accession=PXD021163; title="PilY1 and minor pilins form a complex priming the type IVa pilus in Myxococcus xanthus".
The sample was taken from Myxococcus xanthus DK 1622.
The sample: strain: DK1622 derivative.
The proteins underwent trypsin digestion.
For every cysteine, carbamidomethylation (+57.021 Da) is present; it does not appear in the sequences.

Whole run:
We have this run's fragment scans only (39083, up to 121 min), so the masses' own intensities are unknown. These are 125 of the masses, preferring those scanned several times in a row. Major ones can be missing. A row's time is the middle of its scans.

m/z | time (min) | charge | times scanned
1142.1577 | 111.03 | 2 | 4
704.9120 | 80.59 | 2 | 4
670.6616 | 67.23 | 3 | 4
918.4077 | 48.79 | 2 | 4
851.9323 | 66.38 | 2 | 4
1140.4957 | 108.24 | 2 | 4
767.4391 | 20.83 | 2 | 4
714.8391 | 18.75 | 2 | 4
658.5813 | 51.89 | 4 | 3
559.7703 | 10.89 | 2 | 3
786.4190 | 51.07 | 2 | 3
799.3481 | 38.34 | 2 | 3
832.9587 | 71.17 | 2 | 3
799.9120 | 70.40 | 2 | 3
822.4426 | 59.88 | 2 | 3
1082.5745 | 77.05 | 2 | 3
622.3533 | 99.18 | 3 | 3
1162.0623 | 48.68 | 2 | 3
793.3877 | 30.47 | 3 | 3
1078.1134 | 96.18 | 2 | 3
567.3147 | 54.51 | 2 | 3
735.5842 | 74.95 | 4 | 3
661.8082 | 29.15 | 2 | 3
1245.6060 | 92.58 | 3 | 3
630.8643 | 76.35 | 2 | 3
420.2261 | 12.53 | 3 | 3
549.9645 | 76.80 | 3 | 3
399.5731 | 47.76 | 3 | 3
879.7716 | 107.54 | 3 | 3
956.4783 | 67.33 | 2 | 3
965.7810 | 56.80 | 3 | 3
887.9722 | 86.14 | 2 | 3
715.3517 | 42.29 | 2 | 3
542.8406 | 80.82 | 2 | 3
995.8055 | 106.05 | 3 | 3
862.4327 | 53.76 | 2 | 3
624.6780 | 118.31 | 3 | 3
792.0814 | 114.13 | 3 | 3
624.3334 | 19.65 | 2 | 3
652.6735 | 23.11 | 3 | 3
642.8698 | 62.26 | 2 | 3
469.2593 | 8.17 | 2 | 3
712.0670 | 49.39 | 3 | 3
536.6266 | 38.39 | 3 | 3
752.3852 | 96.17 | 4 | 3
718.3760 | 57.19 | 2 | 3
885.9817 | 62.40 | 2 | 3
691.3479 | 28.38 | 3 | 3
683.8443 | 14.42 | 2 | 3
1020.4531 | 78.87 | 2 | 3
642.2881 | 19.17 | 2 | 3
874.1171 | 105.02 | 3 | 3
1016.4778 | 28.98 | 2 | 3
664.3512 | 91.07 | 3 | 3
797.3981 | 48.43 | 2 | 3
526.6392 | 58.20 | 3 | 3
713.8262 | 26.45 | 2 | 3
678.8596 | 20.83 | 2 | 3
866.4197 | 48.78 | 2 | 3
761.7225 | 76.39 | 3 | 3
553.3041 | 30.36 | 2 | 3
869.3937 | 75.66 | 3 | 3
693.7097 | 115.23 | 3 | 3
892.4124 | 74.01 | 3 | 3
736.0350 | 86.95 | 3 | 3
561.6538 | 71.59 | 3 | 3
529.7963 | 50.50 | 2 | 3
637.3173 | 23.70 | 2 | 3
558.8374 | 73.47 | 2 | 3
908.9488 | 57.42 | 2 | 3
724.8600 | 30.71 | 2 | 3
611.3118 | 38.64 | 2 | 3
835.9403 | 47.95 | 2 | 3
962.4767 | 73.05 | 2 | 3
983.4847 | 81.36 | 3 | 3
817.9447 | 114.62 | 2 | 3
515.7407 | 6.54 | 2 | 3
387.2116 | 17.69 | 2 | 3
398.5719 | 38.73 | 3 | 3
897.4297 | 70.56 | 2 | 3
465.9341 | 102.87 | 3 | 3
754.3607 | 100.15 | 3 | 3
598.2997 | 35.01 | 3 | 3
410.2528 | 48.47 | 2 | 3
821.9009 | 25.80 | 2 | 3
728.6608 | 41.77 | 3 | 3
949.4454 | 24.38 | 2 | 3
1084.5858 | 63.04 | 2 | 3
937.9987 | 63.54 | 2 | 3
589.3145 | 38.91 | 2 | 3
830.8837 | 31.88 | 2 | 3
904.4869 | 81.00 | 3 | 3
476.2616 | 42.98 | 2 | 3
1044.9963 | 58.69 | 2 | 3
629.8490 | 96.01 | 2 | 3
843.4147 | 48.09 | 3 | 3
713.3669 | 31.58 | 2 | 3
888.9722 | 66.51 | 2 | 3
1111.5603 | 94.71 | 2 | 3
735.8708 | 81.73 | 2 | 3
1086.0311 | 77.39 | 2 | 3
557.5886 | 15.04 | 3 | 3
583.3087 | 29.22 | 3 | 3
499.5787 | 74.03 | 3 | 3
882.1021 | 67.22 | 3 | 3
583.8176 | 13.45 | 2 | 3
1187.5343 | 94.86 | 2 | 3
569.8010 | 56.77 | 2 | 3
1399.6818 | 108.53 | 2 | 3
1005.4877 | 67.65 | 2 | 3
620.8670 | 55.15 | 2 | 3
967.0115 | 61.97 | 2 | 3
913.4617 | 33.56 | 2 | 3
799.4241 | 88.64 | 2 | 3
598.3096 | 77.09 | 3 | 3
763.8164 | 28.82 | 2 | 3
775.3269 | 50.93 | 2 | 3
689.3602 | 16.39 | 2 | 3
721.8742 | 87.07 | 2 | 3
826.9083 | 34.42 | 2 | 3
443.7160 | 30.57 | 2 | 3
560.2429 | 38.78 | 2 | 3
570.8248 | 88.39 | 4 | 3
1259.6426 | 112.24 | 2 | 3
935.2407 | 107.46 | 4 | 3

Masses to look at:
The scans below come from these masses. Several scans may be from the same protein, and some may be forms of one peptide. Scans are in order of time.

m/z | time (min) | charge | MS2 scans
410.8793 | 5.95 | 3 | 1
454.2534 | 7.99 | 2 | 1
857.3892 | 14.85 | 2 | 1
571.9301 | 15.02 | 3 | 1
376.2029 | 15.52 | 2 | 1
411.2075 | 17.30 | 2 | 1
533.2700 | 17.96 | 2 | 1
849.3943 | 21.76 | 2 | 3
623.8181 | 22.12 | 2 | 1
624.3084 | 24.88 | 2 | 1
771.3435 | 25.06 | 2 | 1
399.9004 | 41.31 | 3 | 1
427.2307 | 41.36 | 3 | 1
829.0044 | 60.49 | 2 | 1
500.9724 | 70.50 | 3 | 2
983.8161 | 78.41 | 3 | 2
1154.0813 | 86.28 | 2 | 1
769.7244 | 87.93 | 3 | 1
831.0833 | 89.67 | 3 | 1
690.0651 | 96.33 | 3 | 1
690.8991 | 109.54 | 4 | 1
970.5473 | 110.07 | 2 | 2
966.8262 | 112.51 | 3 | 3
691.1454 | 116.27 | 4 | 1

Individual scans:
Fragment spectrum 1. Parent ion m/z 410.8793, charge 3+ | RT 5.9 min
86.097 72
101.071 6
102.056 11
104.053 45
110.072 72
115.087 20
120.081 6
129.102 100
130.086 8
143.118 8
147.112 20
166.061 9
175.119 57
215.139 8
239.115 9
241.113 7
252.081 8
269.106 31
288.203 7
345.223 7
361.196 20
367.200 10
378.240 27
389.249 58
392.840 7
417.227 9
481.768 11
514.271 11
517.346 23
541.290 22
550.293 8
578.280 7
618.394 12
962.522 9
Fragment assignments: y_1 +R = 175.12, y_2 +L = 288.20, y_3 +T = 389.25, y_4 +K = 517.35, y_5 +T = 618.39, y_8 +TNE = 962.52, y_8++ = 481.77, y_9++ +H = 550.29, y_9+++ = 367.20, b_2 +MH = 269.11, y_9-H2O++ = 541.29, a_2 = 241.11, int(TL) = 215.14, int(HT) = 239.12, Imm-L/I = 86.10, Imm-E = 102.06, Imm-M = 104.05, Imm-H = 110.07
Ranking:
  MHTNETKTLR (confidence 99%)
From: DNA-directed RNA polymerase subunit alpha (rpoA, Q1D748)

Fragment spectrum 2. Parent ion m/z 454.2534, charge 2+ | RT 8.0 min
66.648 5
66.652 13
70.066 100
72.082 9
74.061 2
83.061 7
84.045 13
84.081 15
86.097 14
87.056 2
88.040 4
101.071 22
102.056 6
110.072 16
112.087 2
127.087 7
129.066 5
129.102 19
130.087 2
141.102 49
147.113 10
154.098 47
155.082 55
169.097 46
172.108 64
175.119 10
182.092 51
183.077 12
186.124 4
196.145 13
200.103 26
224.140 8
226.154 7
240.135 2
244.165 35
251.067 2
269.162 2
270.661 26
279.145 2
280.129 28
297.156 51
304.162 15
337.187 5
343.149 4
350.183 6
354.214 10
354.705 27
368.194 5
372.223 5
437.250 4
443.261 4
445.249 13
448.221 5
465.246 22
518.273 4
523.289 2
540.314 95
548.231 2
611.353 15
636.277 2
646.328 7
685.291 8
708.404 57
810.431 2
Fragment assignments: y_1 +K = 147.11, y_2 +P = 244.17, y_3 +Q = 372.22, y_4 +A = 443.26, y_5 +P = 540.31, y_5++ = 270.66, y_6 +A = 611.35, y_7 +P = 708.40, y_7++ = 354.71, b_2 +QA = 200.10, b_3 +P = 297.16, b_4 +A = 368.19, b_5 +P = 465.25, y_1-H2O = 129.10, y_1-NH3 = 130.09, y_2-H2O = 226.15, y_3-H2O = 354.21, y_5-NH3 = 523.29, b_2-H2O = 182.09, b_2-NH3 = 183.08, b_3-H2O = 279.15, b_3-NH3 = 280.13, b_4-H2O = 350.18, b_5-NH3 = 448.22, b_6-H2O = 518.27, b_7-H2O = 646.33, a_1 = 101.07, a_2 = 172.11, a_3 = 269.16, a_5 = 437.25, precursor-H2O++ = 445.25, int(AP-CO) = 141.10, int(AP) = 169.10, int(APA) = 240.14, int(APAP) = 337.19, Imm-P = 70.07, Imm-Q-NH3 = 84.05, Imm-K-NH3 = 84.08
Ranking:
  QAPAPAQPK (confidence 99%)
From: DNA-directed RNA polymerase subunit alpha (rpoA, Q1D748)

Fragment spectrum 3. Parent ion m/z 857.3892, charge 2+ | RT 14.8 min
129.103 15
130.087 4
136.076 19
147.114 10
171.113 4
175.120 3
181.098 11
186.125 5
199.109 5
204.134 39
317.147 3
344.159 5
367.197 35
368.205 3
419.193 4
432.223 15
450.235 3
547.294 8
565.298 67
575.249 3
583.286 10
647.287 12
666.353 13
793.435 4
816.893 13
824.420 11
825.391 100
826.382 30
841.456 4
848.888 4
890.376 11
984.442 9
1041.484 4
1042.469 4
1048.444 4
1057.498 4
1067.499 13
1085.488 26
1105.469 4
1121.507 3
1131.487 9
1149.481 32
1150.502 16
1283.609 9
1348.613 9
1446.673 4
Fragment assignments: y_1 +K = 147.11, y_2 +G = 204.13, y_3 +Y = 367.20, y_5 +PT = 565.30, y_6 +T = 666.35, y_8 +SA = 824.42, y_10 +QD = 1067.50, b_5 = 647.29, b_7 +QD = 890.38, b_9 +SA = 1048.44, b_10 +T = 1149.48, b_10++ = 575.25, y_1-H2O = 129.10, y_1-NH3 = 130.09, y_2-H2O = 186.13, y_4-H2O = 450.24, y_5-H2O = 547.29, b_5-CH4SO = 583.29, b_9-CH4SO = 984.44, b_10-CH4SO = 1085.49, b_10-H2O = 1131.49, precursor-NH3++ = 848.89, int(TP-CO) = 171.11, int(TP-H2O) = 181.10, int(TP) = 199.11, int(PTYG) = 419.19, Imm-Y = 136.08
Ranking:
  RM(+15.99)EVDQDSATPTYGK (confidence 99%)
From: DNA-directed RNA polymerase subunit alpha (rpoA, Q1D748)

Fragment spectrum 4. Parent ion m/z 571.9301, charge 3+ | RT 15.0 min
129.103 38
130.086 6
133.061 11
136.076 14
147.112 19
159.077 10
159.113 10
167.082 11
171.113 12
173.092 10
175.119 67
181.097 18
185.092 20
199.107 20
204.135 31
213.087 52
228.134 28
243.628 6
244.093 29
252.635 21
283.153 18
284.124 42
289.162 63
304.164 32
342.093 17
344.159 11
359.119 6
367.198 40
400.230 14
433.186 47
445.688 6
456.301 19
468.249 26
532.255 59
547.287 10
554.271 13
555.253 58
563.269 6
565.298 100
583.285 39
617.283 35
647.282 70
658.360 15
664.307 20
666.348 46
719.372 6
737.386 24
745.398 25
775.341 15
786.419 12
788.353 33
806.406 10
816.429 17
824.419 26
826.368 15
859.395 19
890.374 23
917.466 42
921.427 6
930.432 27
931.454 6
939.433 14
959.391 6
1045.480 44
Same neutral mass as scan 3, at another charge and at about the same time. Recurring here: scan 3's b_5, b_7, y_1, y_2, y_3, y_5, y_6 and y_8.
Fragment assignments: y_1 +K = 147.11, y_2 +G = 204.14, y_3 +Y = 367.20, y_4 +T = 468.25, y_5 +P = 565.30, y_5++ = 283.15, y_6 +T = 666.35, y_7 +A = 737.39, y_8 +S = 824.42, b_3 +RM(+15.99)E = 433.19, b_4 +V = 532.26, b_5 +D = 647.28, b_6 +Q = 775.34, b_7 +D = 890.37, b_7++ = 445.69, y_1-H2O = 129.10, y_1-NH3 = 130.09, y_5-H2O = 547.29, y_7-H2O = 719.37, y_8-H2O = 806.41, y_9-H2O = 921.43, b_5-CH4SO = 583.29, b_7-CH4SO = 826.37, b_8-H2O = 959.39, int(DQD) = 359.12, Imm-Y = 136.08
Ranking:
  RM(+15.99)EVDQDSATPTYGK (confidence 99%)
From: DNA-directed RNA polymerase subunit alpha (rpoA, Q1D748)

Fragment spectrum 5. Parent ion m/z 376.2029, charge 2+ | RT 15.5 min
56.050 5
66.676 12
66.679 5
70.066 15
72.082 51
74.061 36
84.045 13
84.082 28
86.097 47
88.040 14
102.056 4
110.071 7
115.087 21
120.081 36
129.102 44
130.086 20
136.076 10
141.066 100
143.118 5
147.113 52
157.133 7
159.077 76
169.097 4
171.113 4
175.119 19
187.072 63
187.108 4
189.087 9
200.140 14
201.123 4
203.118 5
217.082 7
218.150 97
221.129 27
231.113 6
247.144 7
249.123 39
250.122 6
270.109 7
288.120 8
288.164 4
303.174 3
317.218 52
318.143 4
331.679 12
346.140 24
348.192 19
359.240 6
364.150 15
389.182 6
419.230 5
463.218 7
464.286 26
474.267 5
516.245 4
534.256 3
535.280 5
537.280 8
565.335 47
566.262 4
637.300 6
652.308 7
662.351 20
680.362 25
Fragment assignments: y_1 +K = 147.11, y_2 +A = 218.15, y_3 +V = 317.22, y_4 +F = 464.29, y_5 +T = 565.34, y_6 +D = 680.36, b_2 +AD = 187.07, b_3 +T = 288.12, b_5 +FV = 534.26, y_1-H2O = 129.10, y_1-NH3 = 130.09, y_2-H2O = 200.14, y_2-NH3 = 201.12, y_6-H2O = 662.35, y_6-H2O++ = 331.68, b_3-H2O = 270.11, b_5-H2O = 516.25, a_2 = 159.08, int(VA-CO) = 143.12, int(VA) = 171.11, int(DT-CO) = 189.09, int(DT) = 217.08, int(TF-CO) = 221.13, int(TF-H2O) = 231.11, int(FV) = 247.14, int(TF) = 249.12, int(DTF-H2O) = 346.14, int(TFV) = 348.19, int(DTF) = 364.15, int(TFVA) = 419.23, int(DTFV) = 463.22, Imm-V = 72.08, Imm-T = 74.06, Imm-K-NH3 = 84.08, Imm-D = 88.04, Imm-F = 120.08
Ranking:
  ADTFVAK (confidence 99%)
From: DNA-directed RNA polymerase subunit alpha (rpoA, Q1D748)

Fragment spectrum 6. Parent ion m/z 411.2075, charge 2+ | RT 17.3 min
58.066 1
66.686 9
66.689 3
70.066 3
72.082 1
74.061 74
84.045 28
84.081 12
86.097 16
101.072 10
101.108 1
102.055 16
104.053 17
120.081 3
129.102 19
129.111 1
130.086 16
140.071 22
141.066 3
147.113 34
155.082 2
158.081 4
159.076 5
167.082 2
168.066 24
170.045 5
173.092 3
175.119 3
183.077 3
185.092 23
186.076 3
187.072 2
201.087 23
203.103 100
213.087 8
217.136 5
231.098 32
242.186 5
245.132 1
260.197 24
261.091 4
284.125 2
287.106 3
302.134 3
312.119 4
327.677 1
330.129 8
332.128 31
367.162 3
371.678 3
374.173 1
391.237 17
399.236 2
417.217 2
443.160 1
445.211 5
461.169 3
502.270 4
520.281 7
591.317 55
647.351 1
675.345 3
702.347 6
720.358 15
Fragment assignments: y_1 +K = 147.11, y_2 +L = 260.20, y_3 +M = 391.24, y_4 +E = 520.28, y_5 +A = 591.32, y_6 +E = 720.36, b_2 +TE = 231.10, b_3 +A = 302.13, y_1-H2O = 129.10, y_1-NH3 = 130.09, y_2-H2O = 242.19, y_4-H2O = 502.27, y_6-H2O = 702.35, b_2-H2O = 213.09, b_3-H2O = 284.13, a_1 = 74.06, a_2 = 203.10, int(EA-CO) = 173.09, int(EA-H2O) = 183.08, int(EA) = 201.09, int(ML-CO) = 217.14, int(ML) = 245.13, int(EM) = 261.09, int(EAE-H2O) = 312.12, int(EAE) = 330.13, int(AEM) = 332.13, int(EML) = 374.17, int(AEML) = 445.21, int(EAEM) = 461.17, Imm-E-H2O = 84.05, Imm-K-NH3 = 84.08, Imm-L/I = 86.10, Imm-K = 101.11, Imm-E = 102.06, Imm-M = 104.05
Ranking:
  TEAEMLK (confidence 99%)
From: DNA-directed RNA polymerase subunit alpha (rpoA, Q1D748)

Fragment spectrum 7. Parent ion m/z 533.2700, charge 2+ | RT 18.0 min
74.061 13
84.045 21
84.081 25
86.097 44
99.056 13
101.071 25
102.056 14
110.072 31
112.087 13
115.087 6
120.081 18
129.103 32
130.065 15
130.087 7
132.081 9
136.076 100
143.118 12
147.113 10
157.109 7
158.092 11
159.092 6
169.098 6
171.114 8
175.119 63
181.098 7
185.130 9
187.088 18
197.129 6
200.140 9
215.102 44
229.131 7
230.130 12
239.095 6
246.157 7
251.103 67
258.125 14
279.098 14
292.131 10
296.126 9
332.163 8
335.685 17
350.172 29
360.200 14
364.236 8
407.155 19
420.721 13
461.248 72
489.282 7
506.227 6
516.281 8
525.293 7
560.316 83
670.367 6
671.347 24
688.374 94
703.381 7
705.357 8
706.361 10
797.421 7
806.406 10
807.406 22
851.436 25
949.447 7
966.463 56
Fragment assignments: y_1 +R = 175.12, y_2 +A = 246.16, y_3 +N = 360.20, y_4 +T = 461.25, y_5 +V = 560.32, y_6 +Q = 688.37, y_7 +Y = 851.44, y_8 +N(+0.98) = 966.46, b_2 +VN(+0.98) = 215.10, b_4 +YQ = 506.23, y_1-H2O = 157.11, y_1-NH3 = 158.09, y_2-NH3 = 229.13, y_6-H2O = 670.37, y_6-NH3 = 671.35, y_6-H2O++ = 335.69, y_8-NH3 = 949.45, a_3 = 350.17, int(N(+0.98)Y-CO) = 251.10, int(N(+0.98)Y) = 279.10, int(YQ) = 292.13, int(N(+0.98)YQ) = 407.16, Imm-T = 74.06, Imm-Q-NH3 = 84.05, Imm-Q = 101.07, Imm-R-NH3 = 112.09, Imm-Y = 136.08
Ranking:
  VN(+0.98)YQVTNAR (confidence 99%)
From: DNA-directed RNA polymerase subunit alpha (rpoA, Q1D748)

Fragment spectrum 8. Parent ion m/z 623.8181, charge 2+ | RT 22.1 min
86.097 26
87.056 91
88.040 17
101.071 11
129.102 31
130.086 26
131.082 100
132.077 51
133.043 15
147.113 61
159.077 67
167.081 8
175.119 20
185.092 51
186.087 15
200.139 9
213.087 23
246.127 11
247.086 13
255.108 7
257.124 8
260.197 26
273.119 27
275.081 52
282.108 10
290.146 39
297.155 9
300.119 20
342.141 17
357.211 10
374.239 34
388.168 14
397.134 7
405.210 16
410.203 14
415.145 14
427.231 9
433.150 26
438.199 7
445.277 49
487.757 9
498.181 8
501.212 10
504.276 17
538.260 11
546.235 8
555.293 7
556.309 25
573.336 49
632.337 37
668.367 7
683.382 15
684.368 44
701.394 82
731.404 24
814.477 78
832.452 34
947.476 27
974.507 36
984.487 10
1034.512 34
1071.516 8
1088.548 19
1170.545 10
Fragment assignments: y_1 +K = 147.11, y_2 +I = 260.20, y_3 +N = 374.24, y_4 +A = 445.28, y_5 +Q = 573.34, y_6 +Q = 701.39, y_7 +L = 814.48, y_8 +C = 974.51, y_8++ = 487.76, y_9 +N = 1088.55, b_2 +SA = 159.08, b_3 +N = 273.12, b_4 +C = 433.15, b_5 +L = 546.24, y_1-H2O = 129.10, y_1-NH3 = 130.09, y_3-NH3 = 357.21, y_5-NH3 = 556.31, y_6-NH3 = 684.37, y_9-NH3 = 1071.52, b_3-H2O = 255.11, a_2 = 131.08, int(AN) = 186.09, int(NC-CO) = 247.09, int(QQ) = 257.12, int(NC) = 275.08, int(NCL) = 388.17, int(QANI) = 427.23, Imm-L/I = 86.10, Imm-N = 87.06, Imm-Q = 101.07, Imm-C(cam) = 133.04
Ranking:
  SANCLQQANIK (confidence 90%)
From: DNA-directed RNA polymerase subunit alpha (rpoA, Q1D748)
Apparently also in the isolation window: DPSDTVQVTER (2+), giving y_1 = 175.12, b_2 = 213.09, b_3 = 300.12, y_3 = 405.21, b_4 = 415.15, y_4 = 504.28, y_5 = 632.34, y_6 = 731.40, y_7 = 832.45, y_8 = 947.48, y_9 = 1034.51

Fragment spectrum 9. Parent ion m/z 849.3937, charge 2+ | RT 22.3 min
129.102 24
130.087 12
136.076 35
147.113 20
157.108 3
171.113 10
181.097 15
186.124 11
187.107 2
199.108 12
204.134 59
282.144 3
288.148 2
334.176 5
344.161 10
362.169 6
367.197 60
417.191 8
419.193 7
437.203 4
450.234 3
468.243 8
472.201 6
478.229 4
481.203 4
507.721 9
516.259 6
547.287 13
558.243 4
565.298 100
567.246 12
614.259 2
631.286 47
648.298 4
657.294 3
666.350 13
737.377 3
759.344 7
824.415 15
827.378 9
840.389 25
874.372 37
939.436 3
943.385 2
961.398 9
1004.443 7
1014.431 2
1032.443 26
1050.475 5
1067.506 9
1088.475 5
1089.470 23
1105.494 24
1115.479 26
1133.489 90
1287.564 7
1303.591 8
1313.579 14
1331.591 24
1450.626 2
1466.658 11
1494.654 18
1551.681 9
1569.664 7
Against scan 3, the neutral mass is about 15.99 Da lighter. Shared peaks include scan 3's y_1, y_2, y_3, y_5, y_6, y_8 and y_10. Shifted by that mass, divided by the ion's charge: scan 3's b_5 to 631.29, b_7 to 874.37, b_9 to 1032.44, b_10 to 1133.49, b_10++ to 567.25.
Fragment assignments: y_1 +K = 147.11, y_2 +G = 204.13, y_3 +Y = 367.20, y_4 +T = 468.24, y_5 +P = 565.30, y_6 +T = 666.35, y_7 +A = 737.38, y_8 +S = 824.42, y_9 +D = 939.44, y_10 +Q = 1067.51, b_2 +RM = 288.15, b_3 +E = 417.19, b_4 +V = 516.26, b_5 +D = 631.29, b_6 +Q = 759.34, b_7 +D = 874.37, b_8 +S = 961.40, b_8++ = 481.20, b_9 +A = 1032.44, b_10 +T = 1133.49, b_10++ = 567.25, b_12 +PT = 1331.59, b_13 +Y = 1494.65, b_14 +G = 1551.68, y_1-H2O = 129.10, y_1-NH3 = 130.09, y_2-H2O = 186.12, y_2-NH3 = 187.11, y_4-H2O = 450.23, y_5-H2O = 547.29, y_10-NH3 = 1050.48, b_5-NH3 = 614.26, b_8-H2O = 943.39, b_8-H2O++ = 472.20, b_9-H2O = 1014.43, b_9-H2O++ = 507.72, b_10-H2O = 1115.48, b_10-H2O++ = 558.24, b_12-H2O = 1313.58, b_12-H2O++ = 657.29, a_9 = 1004.44, a_10 = 1105.49, a_12 = 1303.59, a_13 = 1466.66, precursor-H2O++ = 840.39, int(TP-CO) = 171.11, int(TP-H2O) = 181.10, int(TP) = 199.11, int(PTY-H2O) = 344.16, int(PTY) = 362.17, int(PTYG) = 419.19, Imm-Y = 136.08
Ranking:
  RMEVDQDSATPTYGK (confidence 99%)
From: DNA-directed RNA polymerase subunit alpha (rpoA, Q1D748)

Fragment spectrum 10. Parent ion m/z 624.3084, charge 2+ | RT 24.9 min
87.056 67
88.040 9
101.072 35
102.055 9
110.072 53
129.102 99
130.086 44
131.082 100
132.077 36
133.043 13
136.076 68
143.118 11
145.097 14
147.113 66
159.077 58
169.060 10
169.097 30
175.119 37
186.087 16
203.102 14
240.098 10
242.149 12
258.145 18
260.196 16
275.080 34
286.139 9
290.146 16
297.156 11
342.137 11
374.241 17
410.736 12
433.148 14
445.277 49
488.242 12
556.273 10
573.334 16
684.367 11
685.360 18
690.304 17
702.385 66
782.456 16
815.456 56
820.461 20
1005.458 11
Against scan 8, the neutral mass is about 0.98 Da heavier. Recurring here: that scan's b_2, b_4, y_1, y_2, y_3, y_4 and y_5. Moved by the same mass, divided by the ion's charge: that scan's y_6 to 702.39, y_7 to 815.46, y_8++ to 488.24.
Fragment assignments: y_1 +K = 147.11, y_2 +I = 260.20, y_3 +N = 374.24, y_4 +A = 445.28, y_5 +Q = 573.33, y_6 +Q(+0.98) = 702.39, y_7 +L = 815.46, y_8++ +C = 488.24, b_2 +SA = 159.08, b_4 +NC = 433.15, y_1-H2O = 129.10, y_1-NH3 = 130.09, y_6-NH3 = 685.36, a_2 = 131.08, int(AN) = 186.09, int(NC) = 275.08, Imm-N = 87.06, Imm-Q = 101.07, Imm-C(cam) = 133.04
Ranking:
  SANCLQ(+0.98)QANIK (confidence 90%)
  SANCLQQ(+0.98)ANIK (confidence 5%)
The site of the modification is ambiguous.
From: DNA-directed RNA polymerase subunit alpha (rpoA, Q1D748)

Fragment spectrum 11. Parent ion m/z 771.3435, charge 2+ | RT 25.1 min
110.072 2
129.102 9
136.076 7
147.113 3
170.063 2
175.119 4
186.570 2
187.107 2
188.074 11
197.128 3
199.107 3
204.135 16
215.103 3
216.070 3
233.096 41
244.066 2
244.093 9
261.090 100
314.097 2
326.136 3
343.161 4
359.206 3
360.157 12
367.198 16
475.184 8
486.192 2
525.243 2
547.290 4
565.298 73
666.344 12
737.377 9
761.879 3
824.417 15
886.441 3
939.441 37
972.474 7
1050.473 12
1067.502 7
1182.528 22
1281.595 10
Compared with scan 9, the neutral mass is about 156.10 Da lighter. The peaks in common include scan 9's y_2, y_3, y_5, y_6, y_7, y_8, y_9 and y_10. Moved by the same mass: scan 9's b_3 to 261.09 (b_2 here), b_4 to 360.16 (b_3 here), b_5 to 475.18 (b_4 here).
Fragment assignments: y_1 +K = 147.11, y_2 +G = 204.14, y_3 +Y = 367.20, y_5 +PT = 565.30, y_6 +T = 666.34, y_7 +A = 737.38, y_8 +S = 824.42, y_9 +D = 939.44, y_10 +Q = 1067.50, y_11 +D = 1182.53, y_12 +V = 1281.60, b_2 +ME = 261.09, b_3 +V = 360.16, b_4 +D = 475.18, y_1-H2O = 129.10, y_2-NH3 = 187.11, y_5-H2O = 547.29, y_10-NH3 = 1050.47, y_10-H2O++ = 525.24, a_2 = 233.10, int(TP) = 199.11, int(VD) = 215.10, int(DQ) = 244.09, int(VDQ) = 343.16, Imm-Y = 136.08
Ranking:
  MEVDQDSATPTYGK (confidence 99%)
From: DNA-directed RNA polymerase subunit alpha (rpoA, Q1D748)

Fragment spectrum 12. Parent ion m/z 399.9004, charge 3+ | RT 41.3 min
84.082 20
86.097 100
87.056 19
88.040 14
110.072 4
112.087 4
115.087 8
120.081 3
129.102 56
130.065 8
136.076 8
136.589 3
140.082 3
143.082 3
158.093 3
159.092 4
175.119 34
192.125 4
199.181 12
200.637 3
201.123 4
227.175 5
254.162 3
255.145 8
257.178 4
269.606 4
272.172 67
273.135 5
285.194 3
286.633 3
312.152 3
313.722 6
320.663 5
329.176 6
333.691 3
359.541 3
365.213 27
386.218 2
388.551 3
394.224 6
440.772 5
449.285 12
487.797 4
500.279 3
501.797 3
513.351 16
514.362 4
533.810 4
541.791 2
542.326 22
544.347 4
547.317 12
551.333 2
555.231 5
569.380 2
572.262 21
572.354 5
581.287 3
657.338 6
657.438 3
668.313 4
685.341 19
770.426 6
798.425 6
Fragment assignments: y_1 +R = 175.12, y_2 +P = 272.17, y_2++ = 136.59, y_3++ +K = 200.64, y_4 +I = 513.35, y_4++ = 257.18, y_5++ +L = 313.72, y_7++ +RD = 449.29, y_8++ +W = 542.33, b_4 = 572.26, b_4++ = 286.63, b_5 +L = 685.34, b_6 +I = 798.43, y_1-NH3 = 158.09, y_2-H2O = 254.16, y_2-NH3 = 255.15, y_3-NH3++ = 192.13, y_7-NH3++ = 440.77, y_8-NH3++ = 533.81, b_4-NH3 = 555.23, b_5-NH3 = 668.31, a_1 = 87.06, a_2 = 273.14, a_6 = 770.43, precursor-NH3+++ = 394.22, int(LI-CO) = 199.18, int(LI) = 227.18, Imm-K-NH3 = 84.08, Imm-L/I = 86.10, Imm-D = 88.04, Imm-R-NH3 = 112.09, Imm-W = 159.09
Ranking:
  NWRDLIKPR (confidence 99%)
From: DNA-directed RNA polymerase subunit alpha (rpoA, Q1D748)

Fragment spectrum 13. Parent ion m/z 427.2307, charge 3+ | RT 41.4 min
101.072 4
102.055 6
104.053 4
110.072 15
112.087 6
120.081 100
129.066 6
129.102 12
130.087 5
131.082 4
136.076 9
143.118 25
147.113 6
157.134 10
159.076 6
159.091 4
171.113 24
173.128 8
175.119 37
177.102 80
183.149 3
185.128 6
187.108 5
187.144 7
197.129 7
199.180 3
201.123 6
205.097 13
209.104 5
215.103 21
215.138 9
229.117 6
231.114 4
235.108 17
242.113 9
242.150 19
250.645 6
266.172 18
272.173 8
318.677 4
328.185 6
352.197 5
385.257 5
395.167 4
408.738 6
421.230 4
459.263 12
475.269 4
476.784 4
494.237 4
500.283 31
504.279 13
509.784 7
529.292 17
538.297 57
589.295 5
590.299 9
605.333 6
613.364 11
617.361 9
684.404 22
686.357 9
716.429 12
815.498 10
Fragment assignments: y_1 +R = 175.12, y_4++ +SLR = 266.17, y_6++ +GN(+0.98) = 352.20, y_7++ +L = 408.74, y_8++ +T = 459.26, y_9++ +T = 509.78, y_10++ +G = 538.30, b_2 +GF = 205.10, y_6-NH3 = 686.36, y_10-H2O++ = 529.29, a_2 = 177.10, precursor-H2O+++ = 421.23, int(GT-CO) = 131.08, int(LG-CO) = 143.12, int(GT) = 159.08, int(LG) = 171.11, int(SL-CO) = 173.13, int(TL-CO) = 187.14, int(TL-H2O) = 197.13, int(SL) = 201.12, int(TL) = 215.14, Imm-R-NH3 = 112.09, Imm-F = 120.08
Ranking:
  GFGTTLGN(+0.98)SLRR (confidence 98%)
From: DNA-directed RNA polymerase subunit alpha (rpoA, Q1D748)

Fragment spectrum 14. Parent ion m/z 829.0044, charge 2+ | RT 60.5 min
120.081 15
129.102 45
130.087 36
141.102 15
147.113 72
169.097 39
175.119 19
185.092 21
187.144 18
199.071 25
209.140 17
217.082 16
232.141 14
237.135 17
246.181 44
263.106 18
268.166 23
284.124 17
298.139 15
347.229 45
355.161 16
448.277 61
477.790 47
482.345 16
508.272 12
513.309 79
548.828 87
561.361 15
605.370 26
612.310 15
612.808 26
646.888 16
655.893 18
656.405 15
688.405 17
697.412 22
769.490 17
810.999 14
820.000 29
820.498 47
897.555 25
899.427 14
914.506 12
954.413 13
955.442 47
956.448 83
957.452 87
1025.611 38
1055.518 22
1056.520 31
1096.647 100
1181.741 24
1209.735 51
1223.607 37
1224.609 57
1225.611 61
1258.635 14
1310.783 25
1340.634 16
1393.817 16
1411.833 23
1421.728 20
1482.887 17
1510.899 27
Fragment assignments: y_1 +K = 147.11, y_2 +V = 246.18, y_3 +T = 347.23, y_4 +T = 448.28, y_5 +I = 561.36, b_4 = 482.35, b_6 +SS = 656.41, b_7 +L = 769.49, b_8 +Q = 897.56, b_9++ +G = 477.79, b_10 +A = 1025.61, b_10++ = 513.31, b_11 +A = 1096.65, b_11++ = 548.83, b_12 +I = 1209.74, b_12++ = 605.37, b_13 +T = 1310.78, b_13++ = 655.89, b_14 +T = 1411.83, b_15 +V = 1510.90, y_1-H2O = 129.10, y_1-NH3 = 130.09, y_15-H2O = 1482.89, b_13-H2O++ = 646.89, b_14-H2O = 1393.82, b_14-H2O++ = 697.41, a_12 = 1181.74, precursor-H2O++ = 820.00, precursor-NH3++ = 820.50
Ranking:
  RVLLSSLQGAAITTVK (confidence 99%)
From: DNA-directed RNA polymerase subunit alpha (rpoA, Q1D748)

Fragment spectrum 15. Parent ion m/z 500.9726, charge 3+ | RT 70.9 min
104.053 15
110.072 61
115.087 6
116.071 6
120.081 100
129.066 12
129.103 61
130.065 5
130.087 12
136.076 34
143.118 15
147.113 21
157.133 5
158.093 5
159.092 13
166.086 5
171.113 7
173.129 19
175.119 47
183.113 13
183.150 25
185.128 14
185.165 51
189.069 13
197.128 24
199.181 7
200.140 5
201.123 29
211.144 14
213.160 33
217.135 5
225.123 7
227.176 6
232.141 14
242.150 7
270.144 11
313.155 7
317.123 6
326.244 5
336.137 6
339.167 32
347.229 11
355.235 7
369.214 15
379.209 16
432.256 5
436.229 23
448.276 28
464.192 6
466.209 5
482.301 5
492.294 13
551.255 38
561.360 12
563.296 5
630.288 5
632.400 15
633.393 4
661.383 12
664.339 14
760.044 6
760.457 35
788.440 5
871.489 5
Relative to scan 14, this peptide measures about 156.10 Da lighter. Recurring here: scan 14's y_1, y_3, y_4 and y_5. Moved by the same mass: scan 14's b_4 to 326.24 (b_3 here).
Fragment assignments: y_1 +K = 147.11, y_3 +TV = 347.23, y_4 +T = 448.28, y_5 +I = 561.36, y_6 +A = 632.40, y_8 +GA = 760.46, b_2 +VL = 213.16, b_3 +L = 326.24, y_1-H2O = 129.10, y_1-NH3 = 130.09, y_9-NH3 = 871.49, y_10-H2O++ = 492.29, b_5-H2O = 482.30, a_2 = 185.17
Ranking:
  VLLSSLQGAAITTVK (confidence 99%)
From: DNA-directed RNA polymerase subunit alpha (rpoA, Q1D748)

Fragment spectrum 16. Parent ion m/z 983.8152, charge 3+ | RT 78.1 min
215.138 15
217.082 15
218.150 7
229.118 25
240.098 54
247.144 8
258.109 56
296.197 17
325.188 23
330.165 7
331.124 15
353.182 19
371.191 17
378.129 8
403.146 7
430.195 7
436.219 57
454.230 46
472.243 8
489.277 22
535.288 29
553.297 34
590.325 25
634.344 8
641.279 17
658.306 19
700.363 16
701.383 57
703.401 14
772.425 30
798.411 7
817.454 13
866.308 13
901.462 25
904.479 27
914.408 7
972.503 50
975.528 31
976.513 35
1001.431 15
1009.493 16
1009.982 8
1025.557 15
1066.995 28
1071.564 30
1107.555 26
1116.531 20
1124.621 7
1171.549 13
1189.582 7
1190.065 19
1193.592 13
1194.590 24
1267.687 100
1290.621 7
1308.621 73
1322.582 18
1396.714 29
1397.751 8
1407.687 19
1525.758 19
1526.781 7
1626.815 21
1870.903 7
Fragment assignments: y_2 +AK = 218.15, y_6 = 701.38, y_7 +A = 772.43, y_8 +E = 901.46, y_9 +A = 972.50, y_10 +V = 1071.56, y_12 +PV = 1267.69, y_12++ = 634.34, y_13 +E = 1396.71, y_14 +E = 1525.76, y_15 +T = 1626.82, y_17 +DE = 1870.90, y_18++ +F = 1009.49, y_19++ +N(+0.98) = 1067.00, y_20++ +V = 1116.53, y_21++ +F = 1190.07, b_2 +EQ = 258.11, b_3 +L = 371.19, b_4 +T = 472.24, b_7 +VFV = 817.45, b_10 +N(+0.98)FD = 1194.59, y_3-NH3 = 330.17, b_2-H2O = 240.10, b_3-H2O = 353.18, b_4-H2O = 454.23, b_5-H2O = 553.30, b_6-H2O = 700.36, int(LT) = 215.14, int(VF) = 247.14, int(PVV) = 296.20, int(N(+0.98)FD) = 378.13
Ranking:
  EQLTVFVN(+0.98)FDETEEPVVAEAPKEEAK (confidence 95%)
From: DNA-directed RNA polymerase subunit alpha (rpoA, Q1D748)

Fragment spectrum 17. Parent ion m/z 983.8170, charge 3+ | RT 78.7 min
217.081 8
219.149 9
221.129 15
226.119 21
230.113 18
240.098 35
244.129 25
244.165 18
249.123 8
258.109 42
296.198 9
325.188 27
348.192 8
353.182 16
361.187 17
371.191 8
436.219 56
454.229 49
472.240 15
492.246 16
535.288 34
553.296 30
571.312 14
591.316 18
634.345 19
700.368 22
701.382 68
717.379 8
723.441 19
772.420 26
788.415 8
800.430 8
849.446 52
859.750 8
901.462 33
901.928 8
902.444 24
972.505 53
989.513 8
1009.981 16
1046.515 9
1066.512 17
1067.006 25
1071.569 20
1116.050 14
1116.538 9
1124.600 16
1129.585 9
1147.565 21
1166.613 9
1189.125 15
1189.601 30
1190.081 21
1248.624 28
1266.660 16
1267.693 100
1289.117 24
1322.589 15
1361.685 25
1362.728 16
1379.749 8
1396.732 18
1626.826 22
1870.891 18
The same precursor as scan 16. The peaks in common include that scan's y_12, y_12++, y_13, y_15, y_17, y_19++, y_20++ and y_21++.
Fragment assignments: y_6 = 701.38, y_7 +A = 772.42, y_8 +E = 901.46, y_9 +A = 972.51, y_10 +V = 1071.57, y_12 +PV = 1267.69, y_12++ = 634.35, y_13 +E = 1396.73, y_15 +TE = 1626.83, y_17 +DE = 1870.89, y_19++ +N(+0.98)F = 1067.01, y_20++ +V = 1116.54, y_21++ +F = 1190.08, b_2 +EQ = 258.11, b_3 +L = 371.19, b_4 +T = 472.24, b_5 +V = 571.31, b_2-H2O = 240.10, b_3-H2O = 353.18, b_4-H2O = 454.23, b_5-H2O = 553.30, b_6-H2O = 700.37, b_7-NH3 = 800.43, a_2 = 230.11, int(PVV) = 296.20, int(TVF) = 348.19
Ranking:
  EQLTVFVN(+0.98)FDETEEPVVAEAPKEEAK (confidence 50%)
  EQLTVFVNFDETEEPVVAEAPKEEAK picked at isotope +1 (confidence 25%)
  another sequence or form (confidence 25%)
The extra dalton could be deamidation or an isotope peak.
From: DNA-directed RNA polymerase subunit alpha (rpoA, Q1D748), if the peptide is right

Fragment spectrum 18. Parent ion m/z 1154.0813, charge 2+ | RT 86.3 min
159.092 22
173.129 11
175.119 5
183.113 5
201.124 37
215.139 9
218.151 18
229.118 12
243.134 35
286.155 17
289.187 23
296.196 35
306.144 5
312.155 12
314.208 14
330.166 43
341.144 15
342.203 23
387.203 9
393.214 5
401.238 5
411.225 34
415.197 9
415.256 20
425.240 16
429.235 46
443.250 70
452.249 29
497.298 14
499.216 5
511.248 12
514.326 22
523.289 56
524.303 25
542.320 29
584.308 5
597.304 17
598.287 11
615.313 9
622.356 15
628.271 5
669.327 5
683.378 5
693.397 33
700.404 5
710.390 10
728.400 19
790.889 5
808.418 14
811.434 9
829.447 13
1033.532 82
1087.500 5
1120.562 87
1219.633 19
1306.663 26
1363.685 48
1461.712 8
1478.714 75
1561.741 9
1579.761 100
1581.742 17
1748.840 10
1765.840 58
Fragment assignments: y_2 +AK = 218.15, y_3 +A = 289.19, y_4 +Y = 452.25, y_5 +A = 523.29, y_6 +V = 622.36, y_7 +A = 693.40, y_8 +D = 808.42, y_10 +PQ = 1033.53, y_11 +S = 1120.56, y_12 +V = 1219.63, y_13 +S = 1306.66, y_14 +G = 1363.69, y_15 +D = 1478.71, y_16 +T = 1579.76, y_17 +W = 1765.84, b_2 +LS = 201.12, b_3 +L = 314.21, b_4 +E = 443.25, b_5 +V = 542.32, b_6 +W = 728.40, b_7 +T = 829.45, y_16-H2O = 1561.74, b_2-H2O = 183.11, b_3-H2O = 296.20, b_4-H2O = 425.24, b_6-H2O = 710.39, b_7-H2O = 811.43, a_2 = 173.13, a_4 = 415.26, a_5 = 514.33, a_6 = 700.40, int(LE-CO) = 215.14, int(EV) = 229.12, int(LE) = 243.13, int(VW) = 286.16, int(AYA) = 306.14, int(SLE-H2O) = 312.16, int(SLE) = 330.17, int(PQD) = 341.14, int(LEV) = 342.20, int(VWT) = 387.20, int(EVW) = 415.20, int(SLEV) = 429.24, int(PQDAV) = 511.25, Imm-W = 159.09
Ranking:
  LSLEVWTDGSVSPQDAVAYAAK (confidence 99%)
From: DNA-directed RNA polymerase subunit alpha (rpoA, Q1D748)

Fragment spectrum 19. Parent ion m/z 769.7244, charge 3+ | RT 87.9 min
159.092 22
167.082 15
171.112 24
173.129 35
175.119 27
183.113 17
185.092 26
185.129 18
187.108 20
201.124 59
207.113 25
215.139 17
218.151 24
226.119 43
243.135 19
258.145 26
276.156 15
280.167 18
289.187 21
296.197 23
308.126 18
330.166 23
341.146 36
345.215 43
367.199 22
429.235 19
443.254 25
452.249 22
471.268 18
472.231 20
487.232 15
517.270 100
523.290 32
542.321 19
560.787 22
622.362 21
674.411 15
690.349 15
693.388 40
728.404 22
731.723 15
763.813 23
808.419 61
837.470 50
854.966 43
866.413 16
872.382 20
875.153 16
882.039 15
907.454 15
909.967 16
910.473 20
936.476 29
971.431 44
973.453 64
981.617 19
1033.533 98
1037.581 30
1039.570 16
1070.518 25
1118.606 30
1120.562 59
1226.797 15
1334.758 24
The same neutral mass as scan 18, at another charge, but 2 min later. Recurring here: that scan's y_3, y_4, y_5, y_6, y_7, y_8, y_10 and y_11.
Fragment assignments: y_2 +AK = 218.15, y_3 +A = 289.19, y_4 +Y = 452.25, y_5 +A = 523.29, y_6 +V = 622.36, y_7 +A = 693.39, y_8 +D = 808.42, y_9 +Q = 936.48, y_10 +P = 1033.53, y_10++ = 517.27, y_11 +S = 1120.56, y_11++ = 560.79, b_2 +LS = 201.12, b_4 +LE = 443.25, b_5 +V = 542.32, b_6 +W = 728.40, b_2-H2O = 183.11, b_3-H2O = 296.20, b_10-H2O = 1070.52, a_2 = 173.13, int(SP-H2O) = 167.08, int(AV) = 171.11, int(SP) = 185.09, int(SV) = 187.11, int(LE-CO) = 215.14, int(PQ) = 226.12, int(LE) = 243.14, int(SLE) = 330.17, int(PQD) = 341.15, int(SLEV) = 429.24, Imm-W = 159.09
Ranking:
  LSLEVWTDGSVSPQDAVAYAAK (confidence 99%)
From: DNA-directed RNA polymerase subunit alpha (rpoA, Q1D748)

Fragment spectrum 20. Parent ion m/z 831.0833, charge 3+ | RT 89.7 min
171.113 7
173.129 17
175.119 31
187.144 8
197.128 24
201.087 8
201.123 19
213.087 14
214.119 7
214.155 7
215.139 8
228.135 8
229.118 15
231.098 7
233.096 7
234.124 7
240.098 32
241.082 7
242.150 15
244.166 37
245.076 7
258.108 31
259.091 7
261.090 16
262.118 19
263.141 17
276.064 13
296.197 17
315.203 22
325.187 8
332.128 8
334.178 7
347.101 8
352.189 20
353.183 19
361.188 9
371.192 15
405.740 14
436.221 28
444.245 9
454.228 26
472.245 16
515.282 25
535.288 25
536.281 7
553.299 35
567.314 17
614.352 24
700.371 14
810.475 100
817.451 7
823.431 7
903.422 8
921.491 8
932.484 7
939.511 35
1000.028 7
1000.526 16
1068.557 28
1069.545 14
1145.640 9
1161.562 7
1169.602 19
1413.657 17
Against scan 16, the neutral mass is about 458.20 Da lighter. The peaks in common include scan 16's b_2, b_3, b_4 and b_7.
Fragment assignments: y_2 +PK = 244.17, y_3 +A = 315.20, y_4 +E = 444.25, y_5 +A = 515.28, y_6 +V = 614.35, y_8 +PV = 810.48, y_8++ = 405.74, y_9 +E = 939.51, y_10 +E = 1068.56, y_11 +T = 1169.60, b_2 +EQ = 258.11, b_3 +L = 371.19, b_4 +T = 472.25, b_7 +VFV = 817.45, b_2-H2O = 240.10, b_2-NH3 = 241.08, b_3-H2O = 353.18, b_4-H2O = 454.23, b_5-H2O = 553.30, b_6-H2O = 700.37, int(VA) = 171.11, int(TV-CO) = 173.13, int(LT-CO) = 187.14, int(PV) = 197.13, int(AE) = 201.09, int(TV) = 201.12, int(ET-H2O) = 213.09, int(VN) = 214.12, int(QL-CO) = 214.16, int(LT) = 215.14, int(ET) = 231.10, int(NF-CO) = 234.12, int(QL) = 242.15, int(DE) = 245.08, int(EE) = 259.09, int(NF) = 262.12, int(PVV) = 296.20, int(FVN) = 361.19, int(PVVAEA) = 567.31
Ranking:
  EQLTVFVNFDETEEPVVAEAPK (confidence 99%)
From: DNA-directed RNA polymerase subunit alpha (rpoA, Q1D748)

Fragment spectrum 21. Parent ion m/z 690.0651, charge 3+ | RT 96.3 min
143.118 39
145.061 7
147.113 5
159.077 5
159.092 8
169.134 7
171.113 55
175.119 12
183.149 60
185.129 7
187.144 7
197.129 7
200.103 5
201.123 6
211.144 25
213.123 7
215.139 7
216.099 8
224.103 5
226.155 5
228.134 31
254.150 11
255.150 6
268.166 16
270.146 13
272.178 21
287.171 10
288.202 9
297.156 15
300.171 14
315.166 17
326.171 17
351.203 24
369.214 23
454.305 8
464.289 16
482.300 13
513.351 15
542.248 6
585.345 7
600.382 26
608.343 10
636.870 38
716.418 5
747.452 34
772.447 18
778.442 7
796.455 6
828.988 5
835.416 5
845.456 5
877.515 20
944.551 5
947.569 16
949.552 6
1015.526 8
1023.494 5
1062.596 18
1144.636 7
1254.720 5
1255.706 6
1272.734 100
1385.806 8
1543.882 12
Fragment assignments: y_1 +K = 147.11, y_4 +PIR = 513.35, y_5 +S = 600.38, y_6 +F = 747.45, y_8 +SL = 947.57, y_9 +D = 1062.60, y_11 +PI = 1272.73, y_11++ = 636.87, y_12 +I = 1385.81, y_14 +GT = 1543.88, y_14++ = 772.45, y_15++ +I = 828.99, y_16++ +P = 877.52, b_2 +VA = 171.11, b_3 +G = 228.13, b_4 +S = 315.17, b_9 = 796.46, y_11-H2O = 1254.72, y_11-NH3 = 1255.71, b_4-H2O = 297.16, b_9-H2O = 778.44, a_2 = 143.12, a_4 = 287.17, int(GS) = 145.06, int(GT) = 159.08, int(PI-CO) = 183.15, int(TI-CO) = 187.14, int(TI-H2O) = 197.13, int(SL) = 201.12, int(PI) = 211.14, int(TI) = 215.14, int(AGS) = 216.10, int(PIG) = 268.17, int(PID) = 326.17, int(PIGT) = 369.21, int(PIGTI) = 482.30
Ranking:
  VAGSPIGTIPIDSLFSPIRK (confidence 99%)
From: DNA-directed RNA polymerase subunit alpha (rpoA, Q1D748)

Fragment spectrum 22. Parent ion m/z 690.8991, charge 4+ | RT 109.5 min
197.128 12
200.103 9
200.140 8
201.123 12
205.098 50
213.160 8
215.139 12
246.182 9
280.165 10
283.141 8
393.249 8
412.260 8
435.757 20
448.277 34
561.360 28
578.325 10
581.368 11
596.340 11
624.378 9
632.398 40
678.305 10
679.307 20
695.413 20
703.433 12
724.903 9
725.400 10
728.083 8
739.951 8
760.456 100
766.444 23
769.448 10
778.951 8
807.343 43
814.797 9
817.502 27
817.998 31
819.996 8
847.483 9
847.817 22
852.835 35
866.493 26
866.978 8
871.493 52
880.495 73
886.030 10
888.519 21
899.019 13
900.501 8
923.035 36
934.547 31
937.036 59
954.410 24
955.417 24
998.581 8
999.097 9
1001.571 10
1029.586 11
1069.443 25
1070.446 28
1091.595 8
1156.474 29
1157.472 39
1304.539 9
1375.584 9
Compared with scan 14, the neutral mass is about 1103.57 Da heavier. The peaks in common include that scan's y_2, y_4 and y_5. Shifted by that mass, divided by the ion's charge: scan 14's b_9++ to 1029.59 (b_20++ here).
Fragment assignments: y_2 +VK = 246.18, y_4 +TT = 448.28, y_5 +I = 561.36, y_6 +A = 632.40, y_7 +A = 703.43, y_8 +G = 760.46, y_9 +Q = 888.52, y_25+++ = 852.84, b_2 +GF = 205.10, b_17++ = 880.50, b_18++ +L = 937.04, b_20++ +QG = 1029.59, y_9-NH3 = 871.49, y_9-H2O++ = 435.76, y_16-H2O++ = 820.00, b_22-H2O++ = 1091.60, int(TL-H2O) = 197.13, int(GAA) = 200.10, int(SL) = 201.12, int(VL) = 213.16, int(TL) = 215.14
Ranking:
  GFGTTLGNSLRRVLLSSLQGAAITTVK (confidence 90%)
From: DNA-directed RNA polymerase subunit alpha (rpoA, Q1D748)

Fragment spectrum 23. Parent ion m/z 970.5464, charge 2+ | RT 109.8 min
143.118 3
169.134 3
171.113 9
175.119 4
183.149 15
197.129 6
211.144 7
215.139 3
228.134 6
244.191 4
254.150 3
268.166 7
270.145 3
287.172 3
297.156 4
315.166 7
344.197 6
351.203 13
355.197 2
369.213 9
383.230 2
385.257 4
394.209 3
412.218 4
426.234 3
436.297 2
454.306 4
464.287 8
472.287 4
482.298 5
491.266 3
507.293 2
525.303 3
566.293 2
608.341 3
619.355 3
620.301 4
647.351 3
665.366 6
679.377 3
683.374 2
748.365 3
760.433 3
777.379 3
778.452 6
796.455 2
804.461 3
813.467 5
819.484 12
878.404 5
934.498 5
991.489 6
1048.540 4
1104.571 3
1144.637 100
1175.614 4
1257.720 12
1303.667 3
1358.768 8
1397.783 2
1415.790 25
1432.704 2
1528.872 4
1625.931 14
Against scan 21, this peptide measures about 128.10 Da lighter. The peaks in common include scan 21's b_2, b_3, b_4 and b_9. Moved by the same mass: that scan's y_4 to 385.26 (y_3 here), y_5 to 472.29 (y_4 here), y_6 to 619.36 (y_5 here), y_9 to 934.50 (y_8 here), y_11 to 1144.64 (y_10 here).
Fragment assignments: y_1 +R = 175.12, y_3 +PI = 385.26, y_4 +S = 472.29, y_5 +F = 619.36, y_8 +DSL = 934.50, y_10 +PI = 1144.64, y_11 +I = 1257.72, y_12 +T = 1358.77, y_13 +G = 1415.79, y_14 +I = 1528.87, y_15 +P = 1625.93, y_15++ = 813.47, b_2 +VA = 171.11, b_3 +G = 228.13, b_4 +S = 315.17, b_5 +P = 412.22, b_6 +I = 525.30, b_8 +GT = 683.37, b_9 +I = 796.46, y_13-H2O = 1397.78, y_15-H2O++ = 804.46, b_4-H2O = 297.16, b_5-H2O = 394.21, b_6-H2O = 507.29, b_8-H2O = 665.37, b_9-H2O = 778.45, a_2 = 143.12, a_4 = 287.17, int(PI-CO) = 183.15, int(TI-H2O) = 197.13, int(PI) = 211.14, int(TI) = 215.14, int(PIG) = 268.17, int(GSPI) = 355.20, int(PIGT) = 369.21, int(PIGTI) = 482.30
Ranking:
  VAGSPIGTIPIDSLFSPIR (confidence 99%)
From: DNA-directed RNA polymerase subunit alpha (rpoA, Q1D748)

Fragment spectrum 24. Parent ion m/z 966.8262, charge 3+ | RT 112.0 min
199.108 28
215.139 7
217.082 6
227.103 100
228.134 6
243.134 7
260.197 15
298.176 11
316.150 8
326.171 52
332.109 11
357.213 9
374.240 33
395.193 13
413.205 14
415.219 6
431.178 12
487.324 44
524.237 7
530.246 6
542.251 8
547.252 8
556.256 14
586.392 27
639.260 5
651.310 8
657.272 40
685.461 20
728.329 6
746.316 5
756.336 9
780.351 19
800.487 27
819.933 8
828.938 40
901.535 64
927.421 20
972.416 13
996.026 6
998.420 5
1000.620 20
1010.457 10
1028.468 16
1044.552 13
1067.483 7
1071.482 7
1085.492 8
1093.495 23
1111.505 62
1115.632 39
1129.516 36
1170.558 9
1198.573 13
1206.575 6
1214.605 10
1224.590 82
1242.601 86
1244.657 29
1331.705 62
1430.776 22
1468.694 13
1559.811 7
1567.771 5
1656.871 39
Fragment assignments: y_2 +LK = 260.20, y_3 +N = 374.24, y_4 +L = 487.32, y_5 +V = 586.39, y_6 +V = 685.46, y_7 +D = 800.49, y_8 +T = 901.54, y_10 +DV = 1115.63, y_12 +SE = 1331.71, y_13 +V = 1430.78, y_14 +E = 1559.81, y_15 +P = 1656.87, y_15++ = 828.94, b_2 +IE = 243.13, b_6 = 651.31, b_7 +E = 780.35, b_8 +F = 927.42, b_9 +T = 1028.47, b_10 +T = 1129.52, b_11 +I = 1242.60, b_13 +PE = 1468.69, b_14 +V = 1567.77, b_22++ = 1206.58, y_3-NH3 = 357.21, y_15-H2O++ = 819.93, b_9-H2O = 1010.46, b_10-H2O = 1111.51, b_10-H2O++ = 556.26, b_11-H2O = 1224.59, a_2 = 215.14, a_11 = 1214.61, int(PE-CO) = 199.11, int(SE) = 217.08, int(PE) = 227.10, int(LN) = 228.13, int(EVS) = 316.15, int(PEV) = 326.17, int(SED) = 332.11, int(PEVS) = 413.21, int(VTDV) = 415.22, int(VSED) = 431.18, int(PEVSED) = 657.27
Ranking:
  IEGVDHEFTTIPEVSEDVTDVVLNLK (confidence 99%)
From: DNA-directed RNA polymerase subunit alpha (rpoA, Q1D748)

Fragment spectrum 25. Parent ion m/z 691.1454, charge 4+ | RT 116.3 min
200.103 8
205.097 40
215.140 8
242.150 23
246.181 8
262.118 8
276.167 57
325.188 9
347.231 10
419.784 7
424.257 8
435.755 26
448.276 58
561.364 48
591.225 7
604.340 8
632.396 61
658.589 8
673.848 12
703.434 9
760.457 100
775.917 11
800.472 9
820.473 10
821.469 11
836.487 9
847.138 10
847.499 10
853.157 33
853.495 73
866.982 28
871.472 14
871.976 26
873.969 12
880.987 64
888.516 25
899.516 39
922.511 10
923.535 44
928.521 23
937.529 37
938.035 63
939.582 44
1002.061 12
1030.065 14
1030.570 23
Against scan 22, this peptide measures about 0.99 Da heavier. The peaks in common include that scan's b_2, y_2, y_4, y_5, y_6, y_7, y_8 and y_9. Moved by the same mass, divided by the ion's charge: that scan's b_17++ to 880.99, b_18++ to 937.53, b_20++ to 1030.07, y_25+++ to 853.16.
Fragment assignments: y_2 +VK = 246.18, y_3 +T = 347.23, y_4 +T = 448.28, y_5 +I = 561.36, y_6 +A = 632.40, y_7 +A = 703.43, y_8 +G = 760.46, y_9 +Q = 888.52, y_23+++ = 800.47, y_25+++ +GT = 853.16, b_2 +GF = 205.10, b_3 +G = 262.12, b_17++ = 880.99, b_18++ +L = 937.53, b_20++ +QG = 1030.07, y_9-H2O++ = 435.76, b_17-H2O++ = 871.98, b_18-H2O++ = 928.52, int(GAA) = 200.10, int(TL) = 215.14, int(LQ) = 242.15, y_25+++ 13C = 853.50, b_18++ 13C = 938.04, b_20++ 13C = 1030.57
Ranking:
  GFGTTLGN(+0.98)SLRRVLLSSLQGAAITTVK (confidence 70%)
  another sequence or form (confidence 30%)
From: DNA-directed RNA polymerase subunit alpha (rpoA, Q1D748), if the peptide is right

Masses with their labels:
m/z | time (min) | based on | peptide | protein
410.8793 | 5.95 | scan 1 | MHTNETKTLR | rpoA
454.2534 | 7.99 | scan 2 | QAPAPAQPK | rpoA
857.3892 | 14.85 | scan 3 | RM(+15.99)EVDQDSATPTYGK | rpoA
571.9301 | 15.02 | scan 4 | RM(+15.99)EVDQDSATPTYGK | rpoA
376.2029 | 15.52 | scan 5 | ADTFVAK | rpoA
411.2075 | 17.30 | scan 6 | TEAEMLK | rpoA
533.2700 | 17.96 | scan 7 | VN(+0.98)YQVTNAR | rpoA
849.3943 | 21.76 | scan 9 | RMEVDQDSATPTYGK | rpoA
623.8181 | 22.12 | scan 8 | SANCLQQANIK | rpoA
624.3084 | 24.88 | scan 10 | SANCLQ(+0.98)QANIK (site uncertain) | rpoA
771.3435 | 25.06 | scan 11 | MEVDQDSATPTYGK | rpoA
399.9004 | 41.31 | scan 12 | NWRDLIKPR | rpoA
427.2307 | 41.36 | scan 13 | GFGTTLGN(+0.98)SLRR | rpoA
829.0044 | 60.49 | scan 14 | RVLLSSLQGAAITTVK | rpoA
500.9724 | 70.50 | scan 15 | VLLSSLQGAAITTVK | rpoA
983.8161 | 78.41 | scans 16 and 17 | EQLTVFVN(+0.98)FDETEEPVVAEAPKEEAK | rpoA
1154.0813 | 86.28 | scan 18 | LSLEVWTDGSVSPQDAVAYAAK | rpoA
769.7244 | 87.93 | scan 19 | LSLEVWTDGSVSPQDAVAYAAK | rpoA
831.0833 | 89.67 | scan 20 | EQLTVFVNFDETEEPVVAEAPK | rpoA
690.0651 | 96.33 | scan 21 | VAGSPIGTIPIDSLFSPIRK | rpoA
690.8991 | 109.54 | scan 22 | GFGTTLGNSLRRVLLSSLQGAAITTVK | rpoA
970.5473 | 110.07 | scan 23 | VAGSPIGTIPIDSLFSPIR | rpoA
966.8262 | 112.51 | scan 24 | IEGVDHEFTTIPEVSEDVTDVVLNLK | rpoA
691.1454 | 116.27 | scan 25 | GFGTTLGN(+0.98)SLRRVLLSSLQGAAITTVK (uncertain) | rpoA, if the peptide is right

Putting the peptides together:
- Scans 1, 2, 3, 4, 5, 6, 7, 8, 9, 10, 11, 12, 13, 14, 15, 16, 18, 19, 20, 21, 22, 23 and 24: 19 peptides of DNA-directed RNA polymerase subunit alpha (rpoA, Q1D748). These scans cover residues 2-32, 41-93, 99-108, 166-194, 204-225, 229-254, 272-282, 291-297 and 331-339 of its 340 residues. Scans 17 and 25 may belong here too.